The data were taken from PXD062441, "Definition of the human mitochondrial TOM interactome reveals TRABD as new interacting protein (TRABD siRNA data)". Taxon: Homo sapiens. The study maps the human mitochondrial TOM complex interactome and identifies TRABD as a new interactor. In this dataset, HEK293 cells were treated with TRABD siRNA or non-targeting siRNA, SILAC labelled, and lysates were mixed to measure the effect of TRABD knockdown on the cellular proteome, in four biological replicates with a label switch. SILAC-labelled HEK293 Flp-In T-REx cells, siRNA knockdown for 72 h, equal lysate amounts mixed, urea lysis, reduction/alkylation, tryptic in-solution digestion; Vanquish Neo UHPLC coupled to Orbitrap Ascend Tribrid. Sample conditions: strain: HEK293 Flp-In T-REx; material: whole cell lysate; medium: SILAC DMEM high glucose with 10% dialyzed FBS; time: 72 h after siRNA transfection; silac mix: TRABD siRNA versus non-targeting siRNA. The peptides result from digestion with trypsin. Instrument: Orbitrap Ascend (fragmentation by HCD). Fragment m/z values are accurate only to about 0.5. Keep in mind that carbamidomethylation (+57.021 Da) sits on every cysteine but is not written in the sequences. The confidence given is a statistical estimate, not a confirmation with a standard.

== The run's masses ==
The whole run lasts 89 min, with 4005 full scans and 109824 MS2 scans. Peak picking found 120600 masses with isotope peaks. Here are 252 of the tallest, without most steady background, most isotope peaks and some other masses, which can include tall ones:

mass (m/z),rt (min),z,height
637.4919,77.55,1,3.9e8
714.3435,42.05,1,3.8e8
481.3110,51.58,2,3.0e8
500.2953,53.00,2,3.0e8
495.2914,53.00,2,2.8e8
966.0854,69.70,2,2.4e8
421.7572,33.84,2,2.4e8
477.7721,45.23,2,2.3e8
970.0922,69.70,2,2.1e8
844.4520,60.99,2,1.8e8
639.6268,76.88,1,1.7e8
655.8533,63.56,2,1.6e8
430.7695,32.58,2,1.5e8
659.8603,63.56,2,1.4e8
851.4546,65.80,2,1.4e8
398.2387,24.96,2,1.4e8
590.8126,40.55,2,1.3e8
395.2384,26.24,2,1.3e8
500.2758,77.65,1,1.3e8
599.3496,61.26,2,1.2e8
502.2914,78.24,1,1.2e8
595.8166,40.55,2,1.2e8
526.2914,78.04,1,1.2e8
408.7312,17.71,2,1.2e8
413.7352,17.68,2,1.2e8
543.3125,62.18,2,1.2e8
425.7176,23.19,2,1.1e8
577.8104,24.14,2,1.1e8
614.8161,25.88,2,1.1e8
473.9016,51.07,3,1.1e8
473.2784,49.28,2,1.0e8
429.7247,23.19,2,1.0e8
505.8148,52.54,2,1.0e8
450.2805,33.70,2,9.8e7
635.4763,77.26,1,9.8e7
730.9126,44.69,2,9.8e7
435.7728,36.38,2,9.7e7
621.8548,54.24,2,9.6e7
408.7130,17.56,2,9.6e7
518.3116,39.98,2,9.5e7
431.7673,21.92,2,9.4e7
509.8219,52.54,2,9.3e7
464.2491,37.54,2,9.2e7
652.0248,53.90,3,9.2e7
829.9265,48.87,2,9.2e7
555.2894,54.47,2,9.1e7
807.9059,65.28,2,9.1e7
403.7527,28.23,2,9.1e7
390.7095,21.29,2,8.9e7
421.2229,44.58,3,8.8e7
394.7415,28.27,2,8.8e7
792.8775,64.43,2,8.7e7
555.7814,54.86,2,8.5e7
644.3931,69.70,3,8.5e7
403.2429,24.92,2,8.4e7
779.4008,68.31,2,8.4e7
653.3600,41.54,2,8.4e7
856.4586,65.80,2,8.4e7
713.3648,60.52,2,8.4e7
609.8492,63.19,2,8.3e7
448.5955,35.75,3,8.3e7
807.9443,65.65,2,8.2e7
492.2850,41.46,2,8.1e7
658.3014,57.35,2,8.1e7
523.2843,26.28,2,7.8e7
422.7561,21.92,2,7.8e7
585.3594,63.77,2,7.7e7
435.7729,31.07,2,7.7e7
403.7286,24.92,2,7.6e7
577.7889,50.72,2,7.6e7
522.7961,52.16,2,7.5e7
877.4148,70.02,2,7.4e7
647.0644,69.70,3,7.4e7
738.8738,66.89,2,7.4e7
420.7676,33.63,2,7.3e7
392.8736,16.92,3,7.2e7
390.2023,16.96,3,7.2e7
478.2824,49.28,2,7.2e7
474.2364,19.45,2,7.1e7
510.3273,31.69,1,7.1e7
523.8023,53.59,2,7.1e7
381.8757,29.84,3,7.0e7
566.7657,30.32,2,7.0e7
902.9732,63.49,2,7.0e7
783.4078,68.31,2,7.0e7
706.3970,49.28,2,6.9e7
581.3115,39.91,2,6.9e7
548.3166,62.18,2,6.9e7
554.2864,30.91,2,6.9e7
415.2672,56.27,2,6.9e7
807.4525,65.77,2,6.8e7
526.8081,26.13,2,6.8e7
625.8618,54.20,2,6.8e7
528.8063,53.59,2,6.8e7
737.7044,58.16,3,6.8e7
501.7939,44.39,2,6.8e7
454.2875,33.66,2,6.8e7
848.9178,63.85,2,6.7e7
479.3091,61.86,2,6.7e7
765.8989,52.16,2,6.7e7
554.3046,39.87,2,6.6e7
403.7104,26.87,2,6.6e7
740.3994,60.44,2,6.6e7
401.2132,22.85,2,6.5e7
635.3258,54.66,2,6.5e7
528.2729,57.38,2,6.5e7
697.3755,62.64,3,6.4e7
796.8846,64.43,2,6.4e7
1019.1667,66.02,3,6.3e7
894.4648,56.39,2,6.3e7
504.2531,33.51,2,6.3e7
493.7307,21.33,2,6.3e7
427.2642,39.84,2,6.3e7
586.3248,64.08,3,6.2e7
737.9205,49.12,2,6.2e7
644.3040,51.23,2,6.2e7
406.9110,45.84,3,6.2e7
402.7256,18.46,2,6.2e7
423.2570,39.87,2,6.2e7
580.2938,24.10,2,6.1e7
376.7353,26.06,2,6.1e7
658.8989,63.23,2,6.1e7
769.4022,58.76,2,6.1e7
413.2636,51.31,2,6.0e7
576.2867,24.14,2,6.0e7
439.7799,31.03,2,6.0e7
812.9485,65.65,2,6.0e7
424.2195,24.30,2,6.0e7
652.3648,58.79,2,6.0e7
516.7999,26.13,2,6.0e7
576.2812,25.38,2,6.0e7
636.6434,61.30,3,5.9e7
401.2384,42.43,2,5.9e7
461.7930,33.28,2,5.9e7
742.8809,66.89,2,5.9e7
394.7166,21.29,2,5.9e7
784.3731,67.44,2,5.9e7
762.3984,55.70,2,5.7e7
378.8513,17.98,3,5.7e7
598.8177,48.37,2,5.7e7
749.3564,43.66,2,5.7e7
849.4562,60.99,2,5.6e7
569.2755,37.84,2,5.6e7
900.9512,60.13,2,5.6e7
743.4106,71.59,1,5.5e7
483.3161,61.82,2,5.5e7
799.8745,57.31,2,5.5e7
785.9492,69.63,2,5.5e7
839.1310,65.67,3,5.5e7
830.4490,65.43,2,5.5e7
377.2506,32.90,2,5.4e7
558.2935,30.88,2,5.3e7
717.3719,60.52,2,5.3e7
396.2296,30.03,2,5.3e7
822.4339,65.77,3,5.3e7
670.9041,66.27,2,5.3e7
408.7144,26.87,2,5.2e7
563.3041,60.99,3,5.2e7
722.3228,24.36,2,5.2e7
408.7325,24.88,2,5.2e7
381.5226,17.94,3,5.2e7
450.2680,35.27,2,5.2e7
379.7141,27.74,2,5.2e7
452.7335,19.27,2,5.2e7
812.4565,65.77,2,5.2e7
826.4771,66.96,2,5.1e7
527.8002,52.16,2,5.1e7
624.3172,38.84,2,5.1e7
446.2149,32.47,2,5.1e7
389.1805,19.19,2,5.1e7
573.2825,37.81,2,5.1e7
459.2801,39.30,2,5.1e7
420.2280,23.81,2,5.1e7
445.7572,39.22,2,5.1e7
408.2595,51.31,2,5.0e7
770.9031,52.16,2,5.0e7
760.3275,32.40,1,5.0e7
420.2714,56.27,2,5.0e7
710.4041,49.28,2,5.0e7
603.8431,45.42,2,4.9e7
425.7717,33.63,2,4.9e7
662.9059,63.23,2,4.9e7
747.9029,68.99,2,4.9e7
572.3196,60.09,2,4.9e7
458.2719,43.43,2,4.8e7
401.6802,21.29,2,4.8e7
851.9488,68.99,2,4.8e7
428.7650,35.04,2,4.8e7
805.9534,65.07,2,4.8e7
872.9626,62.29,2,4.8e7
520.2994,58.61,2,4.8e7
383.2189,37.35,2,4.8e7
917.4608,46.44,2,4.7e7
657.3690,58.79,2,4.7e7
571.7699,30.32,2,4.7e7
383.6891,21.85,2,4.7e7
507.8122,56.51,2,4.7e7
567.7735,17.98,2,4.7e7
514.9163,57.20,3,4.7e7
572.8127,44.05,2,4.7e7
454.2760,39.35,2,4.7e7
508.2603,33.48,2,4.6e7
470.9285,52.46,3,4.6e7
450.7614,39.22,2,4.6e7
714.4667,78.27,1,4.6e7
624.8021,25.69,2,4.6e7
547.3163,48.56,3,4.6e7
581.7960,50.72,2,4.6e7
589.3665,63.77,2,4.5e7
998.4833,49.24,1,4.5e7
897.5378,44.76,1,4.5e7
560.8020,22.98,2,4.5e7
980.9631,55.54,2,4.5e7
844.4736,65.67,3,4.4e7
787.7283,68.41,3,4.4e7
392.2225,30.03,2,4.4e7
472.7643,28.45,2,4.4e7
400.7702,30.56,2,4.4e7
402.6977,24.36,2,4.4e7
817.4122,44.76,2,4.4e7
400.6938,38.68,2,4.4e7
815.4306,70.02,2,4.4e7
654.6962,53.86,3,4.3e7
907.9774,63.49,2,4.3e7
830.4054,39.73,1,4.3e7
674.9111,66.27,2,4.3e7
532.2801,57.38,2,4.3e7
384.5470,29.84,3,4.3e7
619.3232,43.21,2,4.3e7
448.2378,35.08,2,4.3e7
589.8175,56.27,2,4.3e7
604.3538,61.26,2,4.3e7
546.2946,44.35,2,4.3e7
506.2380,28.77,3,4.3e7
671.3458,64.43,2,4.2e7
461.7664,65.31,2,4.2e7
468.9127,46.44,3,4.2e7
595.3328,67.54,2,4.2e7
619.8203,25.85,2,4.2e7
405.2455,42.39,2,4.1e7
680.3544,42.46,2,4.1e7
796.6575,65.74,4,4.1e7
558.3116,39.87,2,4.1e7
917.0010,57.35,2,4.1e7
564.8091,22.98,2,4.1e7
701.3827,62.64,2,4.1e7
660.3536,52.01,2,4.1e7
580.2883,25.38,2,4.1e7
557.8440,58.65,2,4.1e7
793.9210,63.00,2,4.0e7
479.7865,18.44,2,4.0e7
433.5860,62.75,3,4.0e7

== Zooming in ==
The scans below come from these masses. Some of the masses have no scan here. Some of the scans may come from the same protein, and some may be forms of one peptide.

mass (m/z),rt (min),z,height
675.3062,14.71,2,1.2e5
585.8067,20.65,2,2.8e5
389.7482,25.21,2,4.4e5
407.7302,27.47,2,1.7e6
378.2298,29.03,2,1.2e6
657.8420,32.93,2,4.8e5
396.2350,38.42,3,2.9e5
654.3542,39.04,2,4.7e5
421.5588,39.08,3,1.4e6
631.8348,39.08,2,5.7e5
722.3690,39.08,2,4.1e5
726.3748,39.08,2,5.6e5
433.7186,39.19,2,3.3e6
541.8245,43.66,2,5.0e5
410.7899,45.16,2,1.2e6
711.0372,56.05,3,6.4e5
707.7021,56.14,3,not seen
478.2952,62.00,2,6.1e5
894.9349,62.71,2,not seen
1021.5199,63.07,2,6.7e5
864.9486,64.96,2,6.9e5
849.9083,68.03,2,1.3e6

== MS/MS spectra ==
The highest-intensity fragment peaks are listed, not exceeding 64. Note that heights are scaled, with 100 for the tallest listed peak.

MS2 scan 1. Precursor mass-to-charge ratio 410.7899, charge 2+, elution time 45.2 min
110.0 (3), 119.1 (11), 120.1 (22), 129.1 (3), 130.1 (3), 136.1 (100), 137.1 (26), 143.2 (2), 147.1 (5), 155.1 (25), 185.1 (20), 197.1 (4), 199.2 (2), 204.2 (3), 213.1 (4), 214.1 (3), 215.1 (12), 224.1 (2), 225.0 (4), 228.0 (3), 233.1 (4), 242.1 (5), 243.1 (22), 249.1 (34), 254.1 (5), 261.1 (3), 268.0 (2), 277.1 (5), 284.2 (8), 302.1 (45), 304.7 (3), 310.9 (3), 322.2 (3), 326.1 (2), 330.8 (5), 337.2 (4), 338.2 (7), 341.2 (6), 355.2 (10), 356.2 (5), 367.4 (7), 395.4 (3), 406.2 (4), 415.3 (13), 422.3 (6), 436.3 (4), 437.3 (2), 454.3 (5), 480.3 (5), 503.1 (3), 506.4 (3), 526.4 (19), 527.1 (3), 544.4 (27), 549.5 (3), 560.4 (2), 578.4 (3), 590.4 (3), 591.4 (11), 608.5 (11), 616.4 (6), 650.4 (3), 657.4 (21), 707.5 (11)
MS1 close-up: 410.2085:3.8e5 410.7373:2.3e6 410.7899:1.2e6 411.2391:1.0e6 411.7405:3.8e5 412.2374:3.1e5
Matches:
1. LVQLLVK[+8.0142] (prob. 0.90)
Peak identities:
155.1	y1
254.1	y2
367.4	y3
480.3	y4
608.5	y5
707.5	y6
213.1	b2
341.2	b3
454.3	b4
591.4	y5-NH3
436.3	b4-H2O
549.5	b5-H2O
185.1	a2

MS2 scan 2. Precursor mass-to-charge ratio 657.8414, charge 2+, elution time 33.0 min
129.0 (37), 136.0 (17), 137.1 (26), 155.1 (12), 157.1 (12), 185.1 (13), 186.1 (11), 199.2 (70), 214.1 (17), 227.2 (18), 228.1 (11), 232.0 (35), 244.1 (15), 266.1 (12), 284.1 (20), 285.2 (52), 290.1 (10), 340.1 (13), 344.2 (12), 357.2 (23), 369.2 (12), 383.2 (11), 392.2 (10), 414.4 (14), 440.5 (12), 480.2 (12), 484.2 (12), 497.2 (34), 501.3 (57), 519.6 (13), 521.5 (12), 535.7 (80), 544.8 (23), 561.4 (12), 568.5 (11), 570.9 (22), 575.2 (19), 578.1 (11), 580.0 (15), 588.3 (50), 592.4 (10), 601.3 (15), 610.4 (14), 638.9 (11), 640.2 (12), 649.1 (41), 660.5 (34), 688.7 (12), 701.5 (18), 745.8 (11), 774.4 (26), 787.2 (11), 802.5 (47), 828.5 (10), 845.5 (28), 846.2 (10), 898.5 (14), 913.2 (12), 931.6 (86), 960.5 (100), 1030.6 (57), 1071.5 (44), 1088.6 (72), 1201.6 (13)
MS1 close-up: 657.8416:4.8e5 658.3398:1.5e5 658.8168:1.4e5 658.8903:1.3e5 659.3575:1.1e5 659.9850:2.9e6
Matches:
1. LLQDANYNVEK[+8.0142] (prob. 0.99)
Peak identities:
155.1	y1
284.1	y2
383.2	y3
497.2	y4
660.5	y5
774.4	y6
845.5	y7
960.5	y8
1088.6	y9
544.8	y9²⁺
1201.6	y10
601.3	y10²⁺
227.2	b2
137.1	y1-H2O
480.2	y4-NH3
1071.5	y9-NH3
199.2	a2
649.1	prec-H2O²⁺
136.0	Imm-Y

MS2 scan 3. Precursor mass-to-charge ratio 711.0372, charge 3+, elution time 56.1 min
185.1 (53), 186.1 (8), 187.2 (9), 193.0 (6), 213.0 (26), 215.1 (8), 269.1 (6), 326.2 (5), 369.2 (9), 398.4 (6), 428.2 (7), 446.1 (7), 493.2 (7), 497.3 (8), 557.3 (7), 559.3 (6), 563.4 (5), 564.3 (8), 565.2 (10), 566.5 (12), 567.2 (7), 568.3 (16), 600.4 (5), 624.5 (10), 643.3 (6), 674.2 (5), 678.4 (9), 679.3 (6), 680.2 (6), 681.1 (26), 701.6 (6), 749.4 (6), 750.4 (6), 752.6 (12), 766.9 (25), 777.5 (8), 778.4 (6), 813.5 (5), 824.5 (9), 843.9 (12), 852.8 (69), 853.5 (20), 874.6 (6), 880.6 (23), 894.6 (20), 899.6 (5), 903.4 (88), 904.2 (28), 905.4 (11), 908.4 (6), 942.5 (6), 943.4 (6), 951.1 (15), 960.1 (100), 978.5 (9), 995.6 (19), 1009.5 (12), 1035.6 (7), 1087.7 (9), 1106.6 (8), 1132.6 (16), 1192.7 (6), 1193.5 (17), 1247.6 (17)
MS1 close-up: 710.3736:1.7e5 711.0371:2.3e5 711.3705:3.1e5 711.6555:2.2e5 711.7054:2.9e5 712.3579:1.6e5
Matches:
1. IVITGDGDIDHDQALAQAIR[+10.0083] (prob. 0.99)
Peak identities:
185.1	y1
369.2	y3
497.3	y4
568.3	y5
752.6	y7
880.6	y8
995.6	y9
1132.6	y10
1247.6	y11
624.5	y11²⁺
681.1	y12²⁺
766.9	y14²⁺
824.5	y15²⁺
852.8	y16²⁺
903.4	y17²⁺
960.1	y18²⁺
1009.5	y19²⁺
213.0	b2
326.2	b3
978.5	y9-NH3
843.9	y16-H2O²⁺
894.6	y17-H2O²⁺
951.1	y18-H2O²⁺

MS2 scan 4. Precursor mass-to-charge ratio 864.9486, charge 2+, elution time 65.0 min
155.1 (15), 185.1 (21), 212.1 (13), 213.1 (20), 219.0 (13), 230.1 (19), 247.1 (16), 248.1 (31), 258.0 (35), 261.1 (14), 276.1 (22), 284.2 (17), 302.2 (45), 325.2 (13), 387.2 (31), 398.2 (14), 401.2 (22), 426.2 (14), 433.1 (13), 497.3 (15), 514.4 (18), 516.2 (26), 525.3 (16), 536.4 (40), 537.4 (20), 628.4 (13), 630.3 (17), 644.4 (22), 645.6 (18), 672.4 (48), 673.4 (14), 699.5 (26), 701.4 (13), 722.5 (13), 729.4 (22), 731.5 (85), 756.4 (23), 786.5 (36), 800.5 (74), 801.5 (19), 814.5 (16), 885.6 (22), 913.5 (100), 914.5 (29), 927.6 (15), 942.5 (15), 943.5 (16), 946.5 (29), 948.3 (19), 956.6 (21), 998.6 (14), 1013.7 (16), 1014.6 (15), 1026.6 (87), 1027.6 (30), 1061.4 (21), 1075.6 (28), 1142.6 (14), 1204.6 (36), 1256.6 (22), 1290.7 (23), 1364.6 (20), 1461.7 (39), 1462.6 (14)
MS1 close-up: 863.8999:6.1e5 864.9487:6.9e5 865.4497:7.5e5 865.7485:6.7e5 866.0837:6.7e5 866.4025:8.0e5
Matches:
1. FVLINWTGEGVNDVR[+10.0083] (prob. 0.65)
Peak identities:
185.1	y1
284.2	y2
956.6	y9
1142.6	y10
1256.6	y11
247.1	b2
756.4	b6-NH3
913.5	b8-H2O
219.0	a2

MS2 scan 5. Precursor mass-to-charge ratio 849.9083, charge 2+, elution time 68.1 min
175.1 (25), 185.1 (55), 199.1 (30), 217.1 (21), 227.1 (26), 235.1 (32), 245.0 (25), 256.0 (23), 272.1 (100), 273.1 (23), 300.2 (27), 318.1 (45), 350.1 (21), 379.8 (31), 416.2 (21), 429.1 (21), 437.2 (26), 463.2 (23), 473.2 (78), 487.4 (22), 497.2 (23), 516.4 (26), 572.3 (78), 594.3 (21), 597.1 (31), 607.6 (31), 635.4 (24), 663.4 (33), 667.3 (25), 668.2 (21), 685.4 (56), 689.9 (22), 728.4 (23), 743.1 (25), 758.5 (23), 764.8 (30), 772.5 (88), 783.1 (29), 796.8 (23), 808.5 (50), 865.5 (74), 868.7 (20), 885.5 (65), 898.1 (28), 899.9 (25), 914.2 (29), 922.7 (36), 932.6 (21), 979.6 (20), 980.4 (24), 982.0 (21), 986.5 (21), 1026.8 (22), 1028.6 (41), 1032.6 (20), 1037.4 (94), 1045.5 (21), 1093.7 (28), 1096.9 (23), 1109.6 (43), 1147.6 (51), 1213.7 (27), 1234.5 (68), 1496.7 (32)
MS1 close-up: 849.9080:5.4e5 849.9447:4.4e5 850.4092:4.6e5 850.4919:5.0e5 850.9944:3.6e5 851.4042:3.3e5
Matches:
1. TTDFSDFLSIVGCTK[+8.0142] (prob. 0.99)
Peak identities:
256.0	y2
416.2	y3
473.2	y4
572.3	y5
685.4	y6
772.5	y7
885.5	y8
1032.6	y9
1147.6	y10
1234.5	y11
1496.7	y13
318.1	b3
667.3	b6
185.1	b2-H2O
300.2	b3-H2O
1109.6	b10-H2O
175.1	a2
437.2	a4
986.5	a9

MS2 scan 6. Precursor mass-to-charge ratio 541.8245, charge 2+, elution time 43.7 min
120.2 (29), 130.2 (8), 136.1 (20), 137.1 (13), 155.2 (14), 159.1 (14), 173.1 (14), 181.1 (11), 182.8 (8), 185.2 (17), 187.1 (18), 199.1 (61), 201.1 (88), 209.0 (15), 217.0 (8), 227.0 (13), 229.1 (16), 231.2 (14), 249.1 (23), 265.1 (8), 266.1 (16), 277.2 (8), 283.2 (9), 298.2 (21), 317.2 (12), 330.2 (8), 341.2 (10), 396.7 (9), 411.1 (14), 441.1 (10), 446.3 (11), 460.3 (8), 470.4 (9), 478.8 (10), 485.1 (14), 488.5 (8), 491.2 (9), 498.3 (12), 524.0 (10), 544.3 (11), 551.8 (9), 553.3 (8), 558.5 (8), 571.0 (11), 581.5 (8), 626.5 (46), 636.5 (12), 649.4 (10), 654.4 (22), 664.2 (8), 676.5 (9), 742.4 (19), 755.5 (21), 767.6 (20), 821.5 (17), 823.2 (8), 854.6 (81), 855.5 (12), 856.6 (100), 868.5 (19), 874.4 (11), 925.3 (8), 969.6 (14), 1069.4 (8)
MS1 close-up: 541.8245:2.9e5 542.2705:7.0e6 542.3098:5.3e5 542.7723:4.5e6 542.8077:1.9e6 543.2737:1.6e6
Matches:
1. IITEGASILR[+10.0083] (prob. 0.99)
Peak identities:
185.2	y1
298.2	y2
498.3	y4
626.5	y6
755.5	y7
856.6	y8
969.6	y9
654.4	b7-H2O
199.1	a2

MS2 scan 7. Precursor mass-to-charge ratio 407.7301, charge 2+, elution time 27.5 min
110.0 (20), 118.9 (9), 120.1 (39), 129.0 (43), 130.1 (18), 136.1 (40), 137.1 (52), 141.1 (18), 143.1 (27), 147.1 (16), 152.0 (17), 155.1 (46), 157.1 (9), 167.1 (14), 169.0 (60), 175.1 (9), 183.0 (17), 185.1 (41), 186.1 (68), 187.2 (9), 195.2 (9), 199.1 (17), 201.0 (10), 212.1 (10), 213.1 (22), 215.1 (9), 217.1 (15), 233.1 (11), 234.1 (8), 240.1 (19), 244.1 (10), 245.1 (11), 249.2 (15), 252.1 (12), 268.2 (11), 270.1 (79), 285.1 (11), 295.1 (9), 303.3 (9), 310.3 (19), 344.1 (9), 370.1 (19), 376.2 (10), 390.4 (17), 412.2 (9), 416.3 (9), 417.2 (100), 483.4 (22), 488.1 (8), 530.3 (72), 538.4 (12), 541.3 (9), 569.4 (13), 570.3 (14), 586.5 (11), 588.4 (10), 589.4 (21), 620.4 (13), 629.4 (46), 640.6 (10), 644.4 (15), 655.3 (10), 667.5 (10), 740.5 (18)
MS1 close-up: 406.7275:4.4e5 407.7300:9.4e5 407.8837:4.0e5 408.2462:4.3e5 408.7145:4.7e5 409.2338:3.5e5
Matches:
1. GQVLFDK[+8.0142] (prob. 0.99)
Peak identities:
155.1	y1
270.1	y2
417.2	y3
530.3	y4
629.4	y5
186.1	b2
285.1	b3
137.1	y1-H2O
252.1	y2-H2O
169.0	b2-NH3
268.2	b3-NH3
120.1	Imm-F

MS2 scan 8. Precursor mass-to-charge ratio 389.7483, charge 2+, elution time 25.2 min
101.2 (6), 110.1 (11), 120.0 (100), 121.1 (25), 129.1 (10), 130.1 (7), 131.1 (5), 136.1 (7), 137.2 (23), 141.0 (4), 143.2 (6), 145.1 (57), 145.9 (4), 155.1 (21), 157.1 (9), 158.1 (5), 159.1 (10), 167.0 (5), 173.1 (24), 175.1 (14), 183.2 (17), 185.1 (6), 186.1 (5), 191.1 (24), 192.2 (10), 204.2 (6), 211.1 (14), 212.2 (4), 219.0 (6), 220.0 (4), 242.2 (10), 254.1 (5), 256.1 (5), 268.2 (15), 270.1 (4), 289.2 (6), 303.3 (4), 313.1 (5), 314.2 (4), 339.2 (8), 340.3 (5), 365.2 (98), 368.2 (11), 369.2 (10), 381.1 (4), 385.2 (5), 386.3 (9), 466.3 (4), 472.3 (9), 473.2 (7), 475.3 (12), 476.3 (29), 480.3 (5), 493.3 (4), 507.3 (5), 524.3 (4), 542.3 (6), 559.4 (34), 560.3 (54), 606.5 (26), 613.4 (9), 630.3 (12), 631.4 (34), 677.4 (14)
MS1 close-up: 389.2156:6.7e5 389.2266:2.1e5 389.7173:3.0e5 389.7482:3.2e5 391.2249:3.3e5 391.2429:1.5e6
Matches:
1. TALQPLK[+8.0142] (prob. 0.99)
Peak identities:
155.1	y1
365.2	y3
606.5	y5
677.4	y6
339.2	y6²⁺
173.1	b2
137.2	y1-H2O
476.3	y4-NH3
145.1	a2
386.3	a4
268.2	y2 or b3-H2O

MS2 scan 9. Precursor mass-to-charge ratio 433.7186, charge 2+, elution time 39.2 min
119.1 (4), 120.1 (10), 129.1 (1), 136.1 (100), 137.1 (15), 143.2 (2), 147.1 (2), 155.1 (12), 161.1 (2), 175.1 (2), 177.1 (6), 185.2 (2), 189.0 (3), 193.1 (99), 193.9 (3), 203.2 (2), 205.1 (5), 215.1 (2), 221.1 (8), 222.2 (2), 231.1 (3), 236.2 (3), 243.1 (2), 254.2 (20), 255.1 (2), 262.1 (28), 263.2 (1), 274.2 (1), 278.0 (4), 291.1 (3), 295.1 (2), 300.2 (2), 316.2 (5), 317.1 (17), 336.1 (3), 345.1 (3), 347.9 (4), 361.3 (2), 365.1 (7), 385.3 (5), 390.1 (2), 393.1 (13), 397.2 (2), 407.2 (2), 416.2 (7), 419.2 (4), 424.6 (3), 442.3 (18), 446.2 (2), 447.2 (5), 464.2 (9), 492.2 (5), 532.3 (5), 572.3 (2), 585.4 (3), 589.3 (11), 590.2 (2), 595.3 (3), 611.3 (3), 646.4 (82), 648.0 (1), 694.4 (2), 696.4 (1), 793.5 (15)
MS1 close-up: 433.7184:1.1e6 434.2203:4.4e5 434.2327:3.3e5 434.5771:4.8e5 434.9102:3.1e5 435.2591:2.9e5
Matches:
1. GYGFGMVK[+8.0142] (prob. 0.99)
Peak identities:
155.1	y1
254.2	y2
385.3	y3
442.3	y4
589.3	y5
646.4	y6
221.1	b2
278.0	b3
236.2	y2-H2O
407.2	b4-H2O
464.2	b5-H2O
595.3	b6-H2O
193.1	a2
397.2	a4
120.1	Imm-F
136.1	Imm-Y
590.2	y5 iso1

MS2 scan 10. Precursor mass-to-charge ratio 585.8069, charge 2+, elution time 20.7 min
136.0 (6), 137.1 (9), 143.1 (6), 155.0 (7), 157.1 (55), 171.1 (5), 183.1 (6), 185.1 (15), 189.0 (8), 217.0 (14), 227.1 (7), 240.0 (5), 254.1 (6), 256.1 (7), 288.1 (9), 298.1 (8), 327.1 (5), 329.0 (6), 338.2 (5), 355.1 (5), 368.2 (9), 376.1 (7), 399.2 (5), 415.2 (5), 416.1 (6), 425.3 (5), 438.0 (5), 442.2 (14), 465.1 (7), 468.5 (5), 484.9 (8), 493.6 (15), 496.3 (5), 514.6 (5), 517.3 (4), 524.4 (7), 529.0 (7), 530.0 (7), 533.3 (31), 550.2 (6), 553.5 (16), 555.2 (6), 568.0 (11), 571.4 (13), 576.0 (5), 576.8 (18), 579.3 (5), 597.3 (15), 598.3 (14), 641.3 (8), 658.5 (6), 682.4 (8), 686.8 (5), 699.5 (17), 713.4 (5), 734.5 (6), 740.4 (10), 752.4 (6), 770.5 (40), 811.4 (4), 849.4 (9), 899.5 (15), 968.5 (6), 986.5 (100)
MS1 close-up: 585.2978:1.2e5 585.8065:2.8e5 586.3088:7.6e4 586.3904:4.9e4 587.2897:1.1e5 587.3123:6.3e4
Matches:
1. AISEAQESVTK[+8.0142] (prob. 0.99)
Peak identities:
155.0	y1
256.1	y2
442.2	y4
571.4	y5
699.5	y6
770.5	y7
899.5	y8
986.5	y9
185.1	b2
137.1	y1-H2O
338.2	y3-NH3
425.3	y4-NH3
682.4	y6-NH3
752.4	y7-H2O
968.5	y9-H2O
484.9	y9-H2O²⁺
254.1	b3-H2O
157.1	a2
576.8	prec-H2O²⁺

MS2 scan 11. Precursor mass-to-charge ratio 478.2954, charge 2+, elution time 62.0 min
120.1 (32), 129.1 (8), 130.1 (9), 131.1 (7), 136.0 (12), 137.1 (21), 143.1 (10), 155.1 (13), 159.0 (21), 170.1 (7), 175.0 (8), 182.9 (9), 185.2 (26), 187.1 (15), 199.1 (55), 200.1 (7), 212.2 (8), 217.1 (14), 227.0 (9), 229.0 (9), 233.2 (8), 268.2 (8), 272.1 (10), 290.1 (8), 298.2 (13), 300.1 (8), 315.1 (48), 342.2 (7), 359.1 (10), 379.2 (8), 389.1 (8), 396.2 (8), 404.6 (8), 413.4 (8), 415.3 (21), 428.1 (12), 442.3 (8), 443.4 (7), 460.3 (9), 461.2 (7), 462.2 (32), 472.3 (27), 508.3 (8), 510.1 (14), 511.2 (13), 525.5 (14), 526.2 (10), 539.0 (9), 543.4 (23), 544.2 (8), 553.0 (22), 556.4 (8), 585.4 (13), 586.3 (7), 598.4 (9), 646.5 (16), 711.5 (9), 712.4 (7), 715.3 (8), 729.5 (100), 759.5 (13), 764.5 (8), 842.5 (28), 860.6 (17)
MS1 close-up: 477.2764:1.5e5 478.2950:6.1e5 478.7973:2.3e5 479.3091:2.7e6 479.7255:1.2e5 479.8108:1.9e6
Matches:
1. IIWQFIK[+8.0142] (prob. 0.99)
Peak identities:
155.1	y1
268.2	y2
415.3	y3
543.4	y4
729.5	y5
842.5	y6
413.4	b3
137.1	y1-H2O
199.1	a2
120.1	Imm-F
159.0	Imm-W

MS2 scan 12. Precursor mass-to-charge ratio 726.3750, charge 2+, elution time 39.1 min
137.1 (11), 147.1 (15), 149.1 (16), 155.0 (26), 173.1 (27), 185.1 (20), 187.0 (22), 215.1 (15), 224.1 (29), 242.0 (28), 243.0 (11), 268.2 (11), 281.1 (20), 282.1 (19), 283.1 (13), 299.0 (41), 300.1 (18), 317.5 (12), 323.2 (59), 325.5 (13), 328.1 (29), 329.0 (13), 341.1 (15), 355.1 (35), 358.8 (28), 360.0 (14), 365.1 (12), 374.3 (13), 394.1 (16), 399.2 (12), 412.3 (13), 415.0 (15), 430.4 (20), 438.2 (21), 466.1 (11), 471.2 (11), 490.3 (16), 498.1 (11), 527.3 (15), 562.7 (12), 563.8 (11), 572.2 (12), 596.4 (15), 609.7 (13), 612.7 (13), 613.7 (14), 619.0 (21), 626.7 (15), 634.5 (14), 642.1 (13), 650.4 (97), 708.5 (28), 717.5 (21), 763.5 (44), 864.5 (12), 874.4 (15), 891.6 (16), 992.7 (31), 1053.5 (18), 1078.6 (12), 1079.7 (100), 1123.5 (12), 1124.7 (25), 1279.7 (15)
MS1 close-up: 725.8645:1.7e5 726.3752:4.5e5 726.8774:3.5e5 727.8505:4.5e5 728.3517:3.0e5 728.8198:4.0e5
Matches:
1. ATSISTQLPDDPAK[+8.0142] (prob. 0.99)
Peak identities:
323.2	y3
438.2	y4
650.4	y6
763.5	y7
891.6	y8
992.7	y9
1079.7	y10
1279.7	y12
173.1	b2
137.1	y1-H2O
242.0	b3-H2O
355.1	b4-H2O
155.0	y1 or b2-H2O
717.5	prec-H2O²⁺

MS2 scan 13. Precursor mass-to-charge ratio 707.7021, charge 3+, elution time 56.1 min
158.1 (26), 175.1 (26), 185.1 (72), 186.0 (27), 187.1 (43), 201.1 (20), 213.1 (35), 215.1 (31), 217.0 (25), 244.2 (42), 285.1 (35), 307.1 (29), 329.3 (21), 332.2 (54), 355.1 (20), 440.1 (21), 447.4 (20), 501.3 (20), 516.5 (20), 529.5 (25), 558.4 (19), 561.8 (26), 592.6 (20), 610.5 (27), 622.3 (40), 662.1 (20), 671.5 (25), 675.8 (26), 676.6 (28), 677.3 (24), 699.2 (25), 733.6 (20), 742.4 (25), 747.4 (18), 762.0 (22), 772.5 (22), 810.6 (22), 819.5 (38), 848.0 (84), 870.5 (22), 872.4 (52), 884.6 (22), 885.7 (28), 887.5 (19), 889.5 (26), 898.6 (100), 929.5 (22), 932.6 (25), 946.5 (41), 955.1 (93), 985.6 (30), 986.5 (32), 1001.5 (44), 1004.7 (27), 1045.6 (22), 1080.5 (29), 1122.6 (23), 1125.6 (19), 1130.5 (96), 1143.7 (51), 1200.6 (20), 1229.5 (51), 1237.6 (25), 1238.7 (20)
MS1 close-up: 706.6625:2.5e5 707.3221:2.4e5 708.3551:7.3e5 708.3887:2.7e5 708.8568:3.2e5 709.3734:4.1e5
Against scan 3, this peptide measures about 10.01 Da lighter. The peaks in common include scan 3's b2. Shifted by that mass: that scan's y1 to 175.1, y5 to 558.4, y7 to 742.4, y8 to 870.5, y9 to 985.6.
Matches:
1. IVITGDGDIDHDQALAQAIR (prob. 0.99)
Peak identities:
175.1	y1
244.2	y4²⁺
558.4	y5
671.5	y6
742.4	y7
870.5	y8
985.6	y9
1122.6	y10
561.8	y10²⁺
1237.6	y11
675.8	y12²⁺
733.6	y13²⁺
762.0	y14²⁺
819.5	y15²⁺
848.0	y16²⁺
898.6	y17²⁺
955.1	y18²⁺
1004.7	y19²⁺
213.1	b2
884.6	b9
158.1	y1-NH3
610.5	y11-H2O²⁺
810.6	y15-H2O²⁺
889.5	y17-H2O²⁺
185.1	a2
1238.7	y11 iso1

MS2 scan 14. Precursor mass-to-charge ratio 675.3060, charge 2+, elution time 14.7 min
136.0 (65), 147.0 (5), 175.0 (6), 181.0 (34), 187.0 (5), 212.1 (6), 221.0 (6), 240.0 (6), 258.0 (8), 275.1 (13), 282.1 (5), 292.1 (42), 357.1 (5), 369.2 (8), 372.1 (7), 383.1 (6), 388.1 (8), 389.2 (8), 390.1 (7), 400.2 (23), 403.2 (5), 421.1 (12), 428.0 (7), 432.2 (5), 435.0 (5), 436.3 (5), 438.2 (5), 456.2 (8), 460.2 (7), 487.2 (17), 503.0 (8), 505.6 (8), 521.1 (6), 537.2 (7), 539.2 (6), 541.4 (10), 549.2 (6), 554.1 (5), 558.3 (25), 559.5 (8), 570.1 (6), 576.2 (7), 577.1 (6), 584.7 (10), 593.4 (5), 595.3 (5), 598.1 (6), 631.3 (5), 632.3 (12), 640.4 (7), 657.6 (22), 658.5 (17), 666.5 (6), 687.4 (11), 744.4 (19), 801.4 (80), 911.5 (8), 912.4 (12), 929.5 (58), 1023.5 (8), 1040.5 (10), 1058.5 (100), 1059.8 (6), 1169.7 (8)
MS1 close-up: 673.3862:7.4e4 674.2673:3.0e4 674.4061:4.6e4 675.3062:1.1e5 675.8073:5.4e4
Matches:
1. YQEQGGEASPQR (prob. 0.99)
Peak identities:
175.0	y1
400.2	y3
487.2	y4
558.3	y5
687.4	y6
744.4	y7
801.4	y8
929.5	y9
1058.5	y10
292.1	b2
421.1	b3
549.2	b4
383.1	y3-NH3
911.5	y9-H2O
912.4	y9-NH3
1040.5	y10-H2O
275.1	b2-NH3
403.2	b3-H2O
559.5	y5 iso1

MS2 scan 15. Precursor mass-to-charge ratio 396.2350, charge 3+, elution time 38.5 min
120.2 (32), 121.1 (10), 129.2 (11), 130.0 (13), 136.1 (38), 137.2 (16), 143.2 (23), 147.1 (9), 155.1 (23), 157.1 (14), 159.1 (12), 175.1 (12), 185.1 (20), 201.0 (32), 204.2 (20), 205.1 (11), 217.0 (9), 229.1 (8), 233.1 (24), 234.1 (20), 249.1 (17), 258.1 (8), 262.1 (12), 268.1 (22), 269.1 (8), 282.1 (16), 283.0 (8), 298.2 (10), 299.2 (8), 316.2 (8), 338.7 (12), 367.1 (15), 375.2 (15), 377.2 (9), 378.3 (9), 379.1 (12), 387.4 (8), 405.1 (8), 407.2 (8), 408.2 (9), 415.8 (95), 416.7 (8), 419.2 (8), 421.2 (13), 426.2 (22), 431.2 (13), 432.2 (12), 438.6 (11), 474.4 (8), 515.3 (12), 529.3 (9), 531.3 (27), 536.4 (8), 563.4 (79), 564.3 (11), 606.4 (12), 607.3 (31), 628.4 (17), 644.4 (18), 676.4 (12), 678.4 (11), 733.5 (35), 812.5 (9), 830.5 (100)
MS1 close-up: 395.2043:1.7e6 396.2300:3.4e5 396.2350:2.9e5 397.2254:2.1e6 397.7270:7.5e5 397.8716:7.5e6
Matches:
1. IGSVPGIHQLR[+10.0083] (prob. 0.99)
Peak identities:
185.1	y1
298.2	y2
426.2	y3
563.4	y4
676.4	y5
338.7	y5²⁺
733.5	y6
830.5	y7
415.8	y7²⁺
258.1	b3
606.4	b7-H2O
564.3	y4 iso1

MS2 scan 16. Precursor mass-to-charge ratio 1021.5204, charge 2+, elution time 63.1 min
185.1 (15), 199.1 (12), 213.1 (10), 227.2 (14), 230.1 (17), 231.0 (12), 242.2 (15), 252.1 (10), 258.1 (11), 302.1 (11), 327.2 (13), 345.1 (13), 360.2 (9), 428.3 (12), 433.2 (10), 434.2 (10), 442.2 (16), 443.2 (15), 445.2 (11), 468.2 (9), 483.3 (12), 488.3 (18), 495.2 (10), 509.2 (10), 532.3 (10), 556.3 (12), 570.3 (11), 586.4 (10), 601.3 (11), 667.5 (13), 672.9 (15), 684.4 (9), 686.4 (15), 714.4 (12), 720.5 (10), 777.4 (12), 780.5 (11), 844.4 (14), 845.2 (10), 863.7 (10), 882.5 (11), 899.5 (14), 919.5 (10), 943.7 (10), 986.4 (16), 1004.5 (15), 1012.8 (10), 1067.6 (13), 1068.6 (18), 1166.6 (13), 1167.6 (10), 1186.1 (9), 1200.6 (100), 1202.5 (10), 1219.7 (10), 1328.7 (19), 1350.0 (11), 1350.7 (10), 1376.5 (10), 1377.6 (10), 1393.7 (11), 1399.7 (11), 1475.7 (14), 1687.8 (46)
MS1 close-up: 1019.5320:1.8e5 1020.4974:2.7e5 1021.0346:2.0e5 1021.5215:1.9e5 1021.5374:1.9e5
Matches:
1. LLQPDFQPVCASQLYPR[+10.0083] (prob. 0.99)
Peak identities:
185.1	y1
445.2	y3
686.4	y5
1004.5	y8
1200.6	y10
1328.7	y11
1475.7	y12
1687.8	y14
227.2	b2
714.4	b6
428.3	y3-NH3
199.1	a2
327.2	a3
844.4	y7 or y14²⁺
1012.8	prec-H2O²⁺

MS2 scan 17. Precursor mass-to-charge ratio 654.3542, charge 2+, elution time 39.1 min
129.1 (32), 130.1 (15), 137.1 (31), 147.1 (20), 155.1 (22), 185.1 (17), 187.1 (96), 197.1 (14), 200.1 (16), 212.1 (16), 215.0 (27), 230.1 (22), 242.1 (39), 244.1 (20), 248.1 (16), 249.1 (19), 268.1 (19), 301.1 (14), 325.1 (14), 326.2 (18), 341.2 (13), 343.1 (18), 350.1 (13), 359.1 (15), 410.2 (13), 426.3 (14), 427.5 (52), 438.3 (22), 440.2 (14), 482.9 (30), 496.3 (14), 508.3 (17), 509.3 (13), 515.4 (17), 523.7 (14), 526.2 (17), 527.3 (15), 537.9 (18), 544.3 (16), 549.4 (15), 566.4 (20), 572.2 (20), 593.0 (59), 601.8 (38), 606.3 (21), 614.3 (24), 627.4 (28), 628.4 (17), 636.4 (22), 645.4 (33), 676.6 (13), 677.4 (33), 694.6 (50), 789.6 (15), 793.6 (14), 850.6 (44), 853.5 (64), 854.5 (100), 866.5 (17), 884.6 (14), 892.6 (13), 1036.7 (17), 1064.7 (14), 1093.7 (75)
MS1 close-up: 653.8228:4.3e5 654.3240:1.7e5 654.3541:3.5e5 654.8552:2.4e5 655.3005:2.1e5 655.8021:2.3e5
Matches:
1. DVGGEGVQQGLLK[+8.0142] (prob. 0.99)
Peak identities:
155.1	y1
268.1	y2
438.3	y4
566.4	y5
694.6	y6
793.6	y7
850.6	y8
1036.7	y10
1093.7	y11
215.0	b2
614.3	b7
137.1	y1-H2O
549.4	y5-NH3
197.1	b2-H2O
440.2	b5-H2O
187.1	a2
244.1	a3
301.1	a4
645.4	prec-H2O²⁺

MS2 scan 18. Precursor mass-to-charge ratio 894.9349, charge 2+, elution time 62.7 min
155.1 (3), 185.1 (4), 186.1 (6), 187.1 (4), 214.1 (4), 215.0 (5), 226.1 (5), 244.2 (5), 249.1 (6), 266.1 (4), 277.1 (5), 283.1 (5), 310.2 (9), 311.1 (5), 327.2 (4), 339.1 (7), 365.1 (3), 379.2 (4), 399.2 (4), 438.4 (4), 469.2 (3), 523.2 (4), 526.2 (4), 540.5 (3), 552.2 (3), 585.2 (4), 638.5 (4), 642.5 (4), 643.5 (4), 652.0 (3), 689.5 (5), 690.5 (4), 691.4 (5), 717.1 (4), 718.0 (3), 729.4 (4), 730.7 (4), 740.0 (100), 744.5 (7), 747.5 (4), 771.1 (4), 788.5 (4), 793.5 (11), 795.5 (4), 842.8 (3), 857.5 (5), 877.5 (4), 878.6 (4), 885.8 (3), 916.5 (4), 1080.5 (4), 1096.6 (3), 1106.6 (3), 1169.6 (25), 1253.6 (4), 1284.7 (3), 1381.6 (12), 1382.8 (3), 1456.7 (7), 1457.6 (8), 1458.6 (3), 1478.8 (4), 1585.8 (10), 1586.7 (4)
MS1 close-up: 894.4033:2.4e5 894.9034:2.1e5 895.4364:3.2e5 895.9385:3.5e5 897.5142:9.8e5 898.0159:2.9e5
Matches:
1. FYPPDPSQLTEDITR[+10.0083] (prob. 0.99)
Peak identities:
185.1	y1
399.2	y3
744.5	y6
857.5	y7
1169.6	y10
1284.7	y11
1381.6	y12
691.4	y12²⁺
1478.8	y13
740.0	y13²⁺
283.1	a2
689.5	a6
1382.8	y12 iso1

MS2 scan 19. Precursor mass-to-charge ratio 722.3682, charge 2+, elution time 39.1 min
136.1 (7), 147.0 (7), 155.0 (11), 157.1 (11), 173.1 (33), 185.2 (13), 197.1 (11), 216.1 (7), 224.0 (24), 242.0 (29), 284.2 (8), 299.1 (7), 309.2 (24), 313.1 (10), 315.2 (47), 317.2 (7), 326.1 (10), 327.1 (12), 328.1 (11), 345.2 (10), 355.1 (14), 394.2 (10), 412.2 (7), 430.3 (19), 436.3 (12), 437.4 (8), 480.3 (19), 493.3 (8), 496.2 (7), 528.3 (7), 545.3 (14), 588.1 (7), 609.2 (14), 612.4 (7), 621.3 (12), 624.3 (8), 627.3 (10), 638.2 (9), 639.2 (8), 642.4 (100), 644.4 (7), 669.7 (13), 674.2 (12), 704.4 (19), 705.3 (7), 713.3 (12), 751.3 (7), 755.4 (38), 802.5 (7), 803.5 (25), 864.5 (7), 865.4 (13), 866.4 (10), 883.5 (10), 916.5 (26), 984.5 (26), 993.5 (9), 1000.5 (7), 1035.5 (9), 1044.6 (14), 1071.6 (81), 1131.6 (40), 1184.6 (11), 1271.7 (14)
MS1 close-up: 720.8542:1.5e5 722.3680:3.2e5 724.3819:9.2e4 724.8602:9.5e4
Relative to scan 12, the neutral mass is about 8.01 Da lighter. The peaks in common include scan 12's b2. Shifted by that mass: scan 12's y3 to 315.2, y4 to 430.3, y6 to 642.4, y7 to 755.4, y8 to 883.5.
Matches:
1. ATSISTQLPDDPAK (prob. 0.99)
Peak identities:
147.0	y1
315.2	y3
430.3	y4
545.3	y5
642.4	y6
755.4	y7
883.5	y8
984.5	y9
1071.6	y10
1184.6	y11
1271.7	y12
173.1	b2
802.5	b8
412.2	y4-H2O
528.3	y5-NH3
624.3	y6-H2O
155.0	b2-H2O
242.0	b3-H2O
355.1	b4-H2O
345.2	a4
713.3	prec-H2O²⁺

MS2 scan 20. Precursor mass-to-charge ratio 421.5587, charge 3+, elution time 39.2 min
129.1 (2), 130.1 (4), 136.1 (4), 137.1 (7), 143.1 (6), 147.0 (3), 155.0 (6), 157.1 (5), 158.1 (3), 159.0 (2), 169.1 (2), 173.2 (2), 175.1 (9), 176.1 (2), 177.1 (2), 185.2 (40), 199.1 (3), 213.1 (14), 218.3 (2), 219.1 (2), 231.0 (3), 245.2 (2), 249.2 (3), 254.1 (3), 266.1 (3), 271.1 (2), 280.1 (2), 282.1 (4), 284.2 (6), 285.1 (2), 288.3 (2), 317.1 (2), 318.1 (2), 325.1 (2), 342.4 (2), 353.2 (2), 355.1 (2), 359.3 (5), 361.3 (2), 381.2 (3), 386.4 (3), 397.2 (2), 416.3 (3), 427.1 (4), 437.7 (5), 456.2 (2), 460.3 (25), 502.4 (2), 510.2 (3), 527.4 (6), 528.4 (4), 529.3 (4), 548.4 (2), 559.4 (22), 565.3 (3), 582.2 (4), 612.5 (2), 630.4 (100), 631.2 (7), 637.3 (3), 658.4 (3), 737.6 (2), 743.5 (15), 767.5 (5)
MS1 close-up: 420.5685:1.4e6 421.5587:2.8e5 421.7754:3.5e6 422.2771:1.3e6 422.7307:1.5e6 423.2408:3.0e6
Matches:
1. VCEHLNLLEK[+8.0142] (prob. 0.90)
Peak identities:
155.0	y1
284.2	y2
397.2	y3
737.6	y6

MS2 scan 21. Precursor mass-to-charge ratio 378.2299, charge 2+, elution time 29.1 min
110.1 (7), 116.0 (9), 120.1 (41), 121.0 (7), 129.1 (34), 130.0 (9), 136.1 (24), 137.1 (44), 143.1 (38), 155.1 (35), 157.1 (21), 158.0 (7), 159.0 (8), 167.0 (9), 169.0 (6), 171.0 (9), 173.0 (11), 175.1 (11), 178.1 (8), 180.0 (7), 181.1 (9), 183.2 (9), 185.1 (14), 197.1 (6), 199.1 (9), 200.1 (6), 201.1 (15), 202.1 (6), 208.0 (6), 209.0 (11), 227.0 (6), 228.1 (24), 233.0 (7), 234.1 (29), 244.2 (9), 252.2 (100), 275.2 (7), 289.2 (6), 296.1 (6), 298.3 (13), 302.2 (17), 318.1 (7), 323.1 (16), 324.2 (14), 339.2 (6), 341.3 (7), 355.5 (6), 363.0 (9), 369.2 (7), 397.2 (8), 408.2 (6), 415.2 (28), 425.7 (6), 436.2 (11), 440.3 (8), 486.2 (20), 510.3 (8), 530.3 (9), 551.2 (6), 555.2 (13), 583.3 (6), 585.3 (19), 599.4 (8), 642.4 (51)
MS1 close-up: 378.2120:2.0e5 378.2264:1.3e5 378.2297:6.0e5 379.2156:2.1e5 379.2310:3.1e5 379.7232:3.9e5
Matches:
1. LGVAYPK[+8.0142] (prob. 0.99)
Peak identities:
155.1	y1
252.2	y2
415.2	y3
486.2	y4
585.3	y5
642.4	y6
171.0	b2
341.3	b4
137.1	y1-H2O
234.1	y2-H2O
397.2	y3-H2O
323.1	b4-H2O
583.3	b6-H2O
143.1	a2
369.2	prec-H2O²⁺
136.1	Imm-Y

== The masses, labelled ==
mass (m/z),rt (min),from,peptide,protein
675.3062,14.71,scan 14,YQEQGGEASPQR,DBNL
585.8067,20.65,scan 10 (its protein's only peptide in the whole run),AISEAQESVTK[+8.0142],ZC3H14 (rests on one peptide)
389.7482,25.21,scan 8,TALQPLK[+8.0142],CD276
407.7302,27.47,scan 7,GQVLFDK[+8.0142],EPB41L2 (or a close relative)
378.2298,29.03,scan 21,LGVAYPK[+8.0142],UAP1
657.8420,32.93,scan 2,LLQDANYNVEK[+8.0142],CLPX
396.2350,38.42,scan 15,IGSVPGIHQLR[+10.0083],CLPX
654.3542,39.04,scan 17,DVGGEGVQQGLLK[+8.0142],CLPX
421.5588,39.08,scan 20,VCEHLNLLEK[+8.0142],EPB41L2 (or a close relative)
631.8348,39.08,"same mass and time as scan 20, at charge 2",VCEHLNLLEK[+8.0142],EPB41L2 (or a close relative)
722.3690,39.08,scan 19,ATSISTQLPDDPAK,DCTN4
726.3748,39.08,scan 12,ATSISTQLPDDPAK[+8.0142],DCTN4
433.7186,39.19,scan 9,GYGFGMVK[+8.0142],VDAC3
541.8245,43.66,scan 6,IITEGASILR[+10.0083],PPP3CA
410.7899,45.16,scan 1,LVQLLVK[+8.0142],JUP
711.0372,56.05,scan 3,IVITGDGDIDHDQALAQAIR[+10.0083],EPB41L2
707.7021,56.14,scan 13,IVITGDGDIDHDQALAQAIR,EPB41L2
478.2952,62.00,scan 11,IIWQFIK[+8.0142],IDH2
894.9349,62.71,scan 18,FYPPDPSQLTEDITR[+10.0083],EPB41L2
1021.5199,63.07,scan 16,LLQPDFQPVCASQLYPR[+10.0083],DCTN4
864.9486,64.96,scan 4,FVLINWTGEGVNDVR[+10.0083] (uncertain),"DBNL, if the peptide is right"
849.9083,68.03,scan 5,TTDFSDFLSIVGCTK[+8.0142],CHORDC1

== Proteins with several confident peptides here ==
- Scans 2, 15 and 17: 3 peptides of ATP-dependent clpX-like chaperone, mitochondrial (CLPX, O76031). These scans cover residues 339-349 and 363-386 of its 633 residues.
- Scans 3, 7, 13, 18 and 20: 4 peptides of Band 4.1-like protein 2 (EPB41L2, O43491). These scans cover residues 240-256, 296-310 and 958-977 of its 1005 residues. 2 of the peptides could also come from a close relative.
- Scans 12, 16 and 19: 2 peptides of Dynactin subunit 4 (DCTN4, Q9UJW0). These scans cover residues 87-100 and 249-265 of its 460 residues.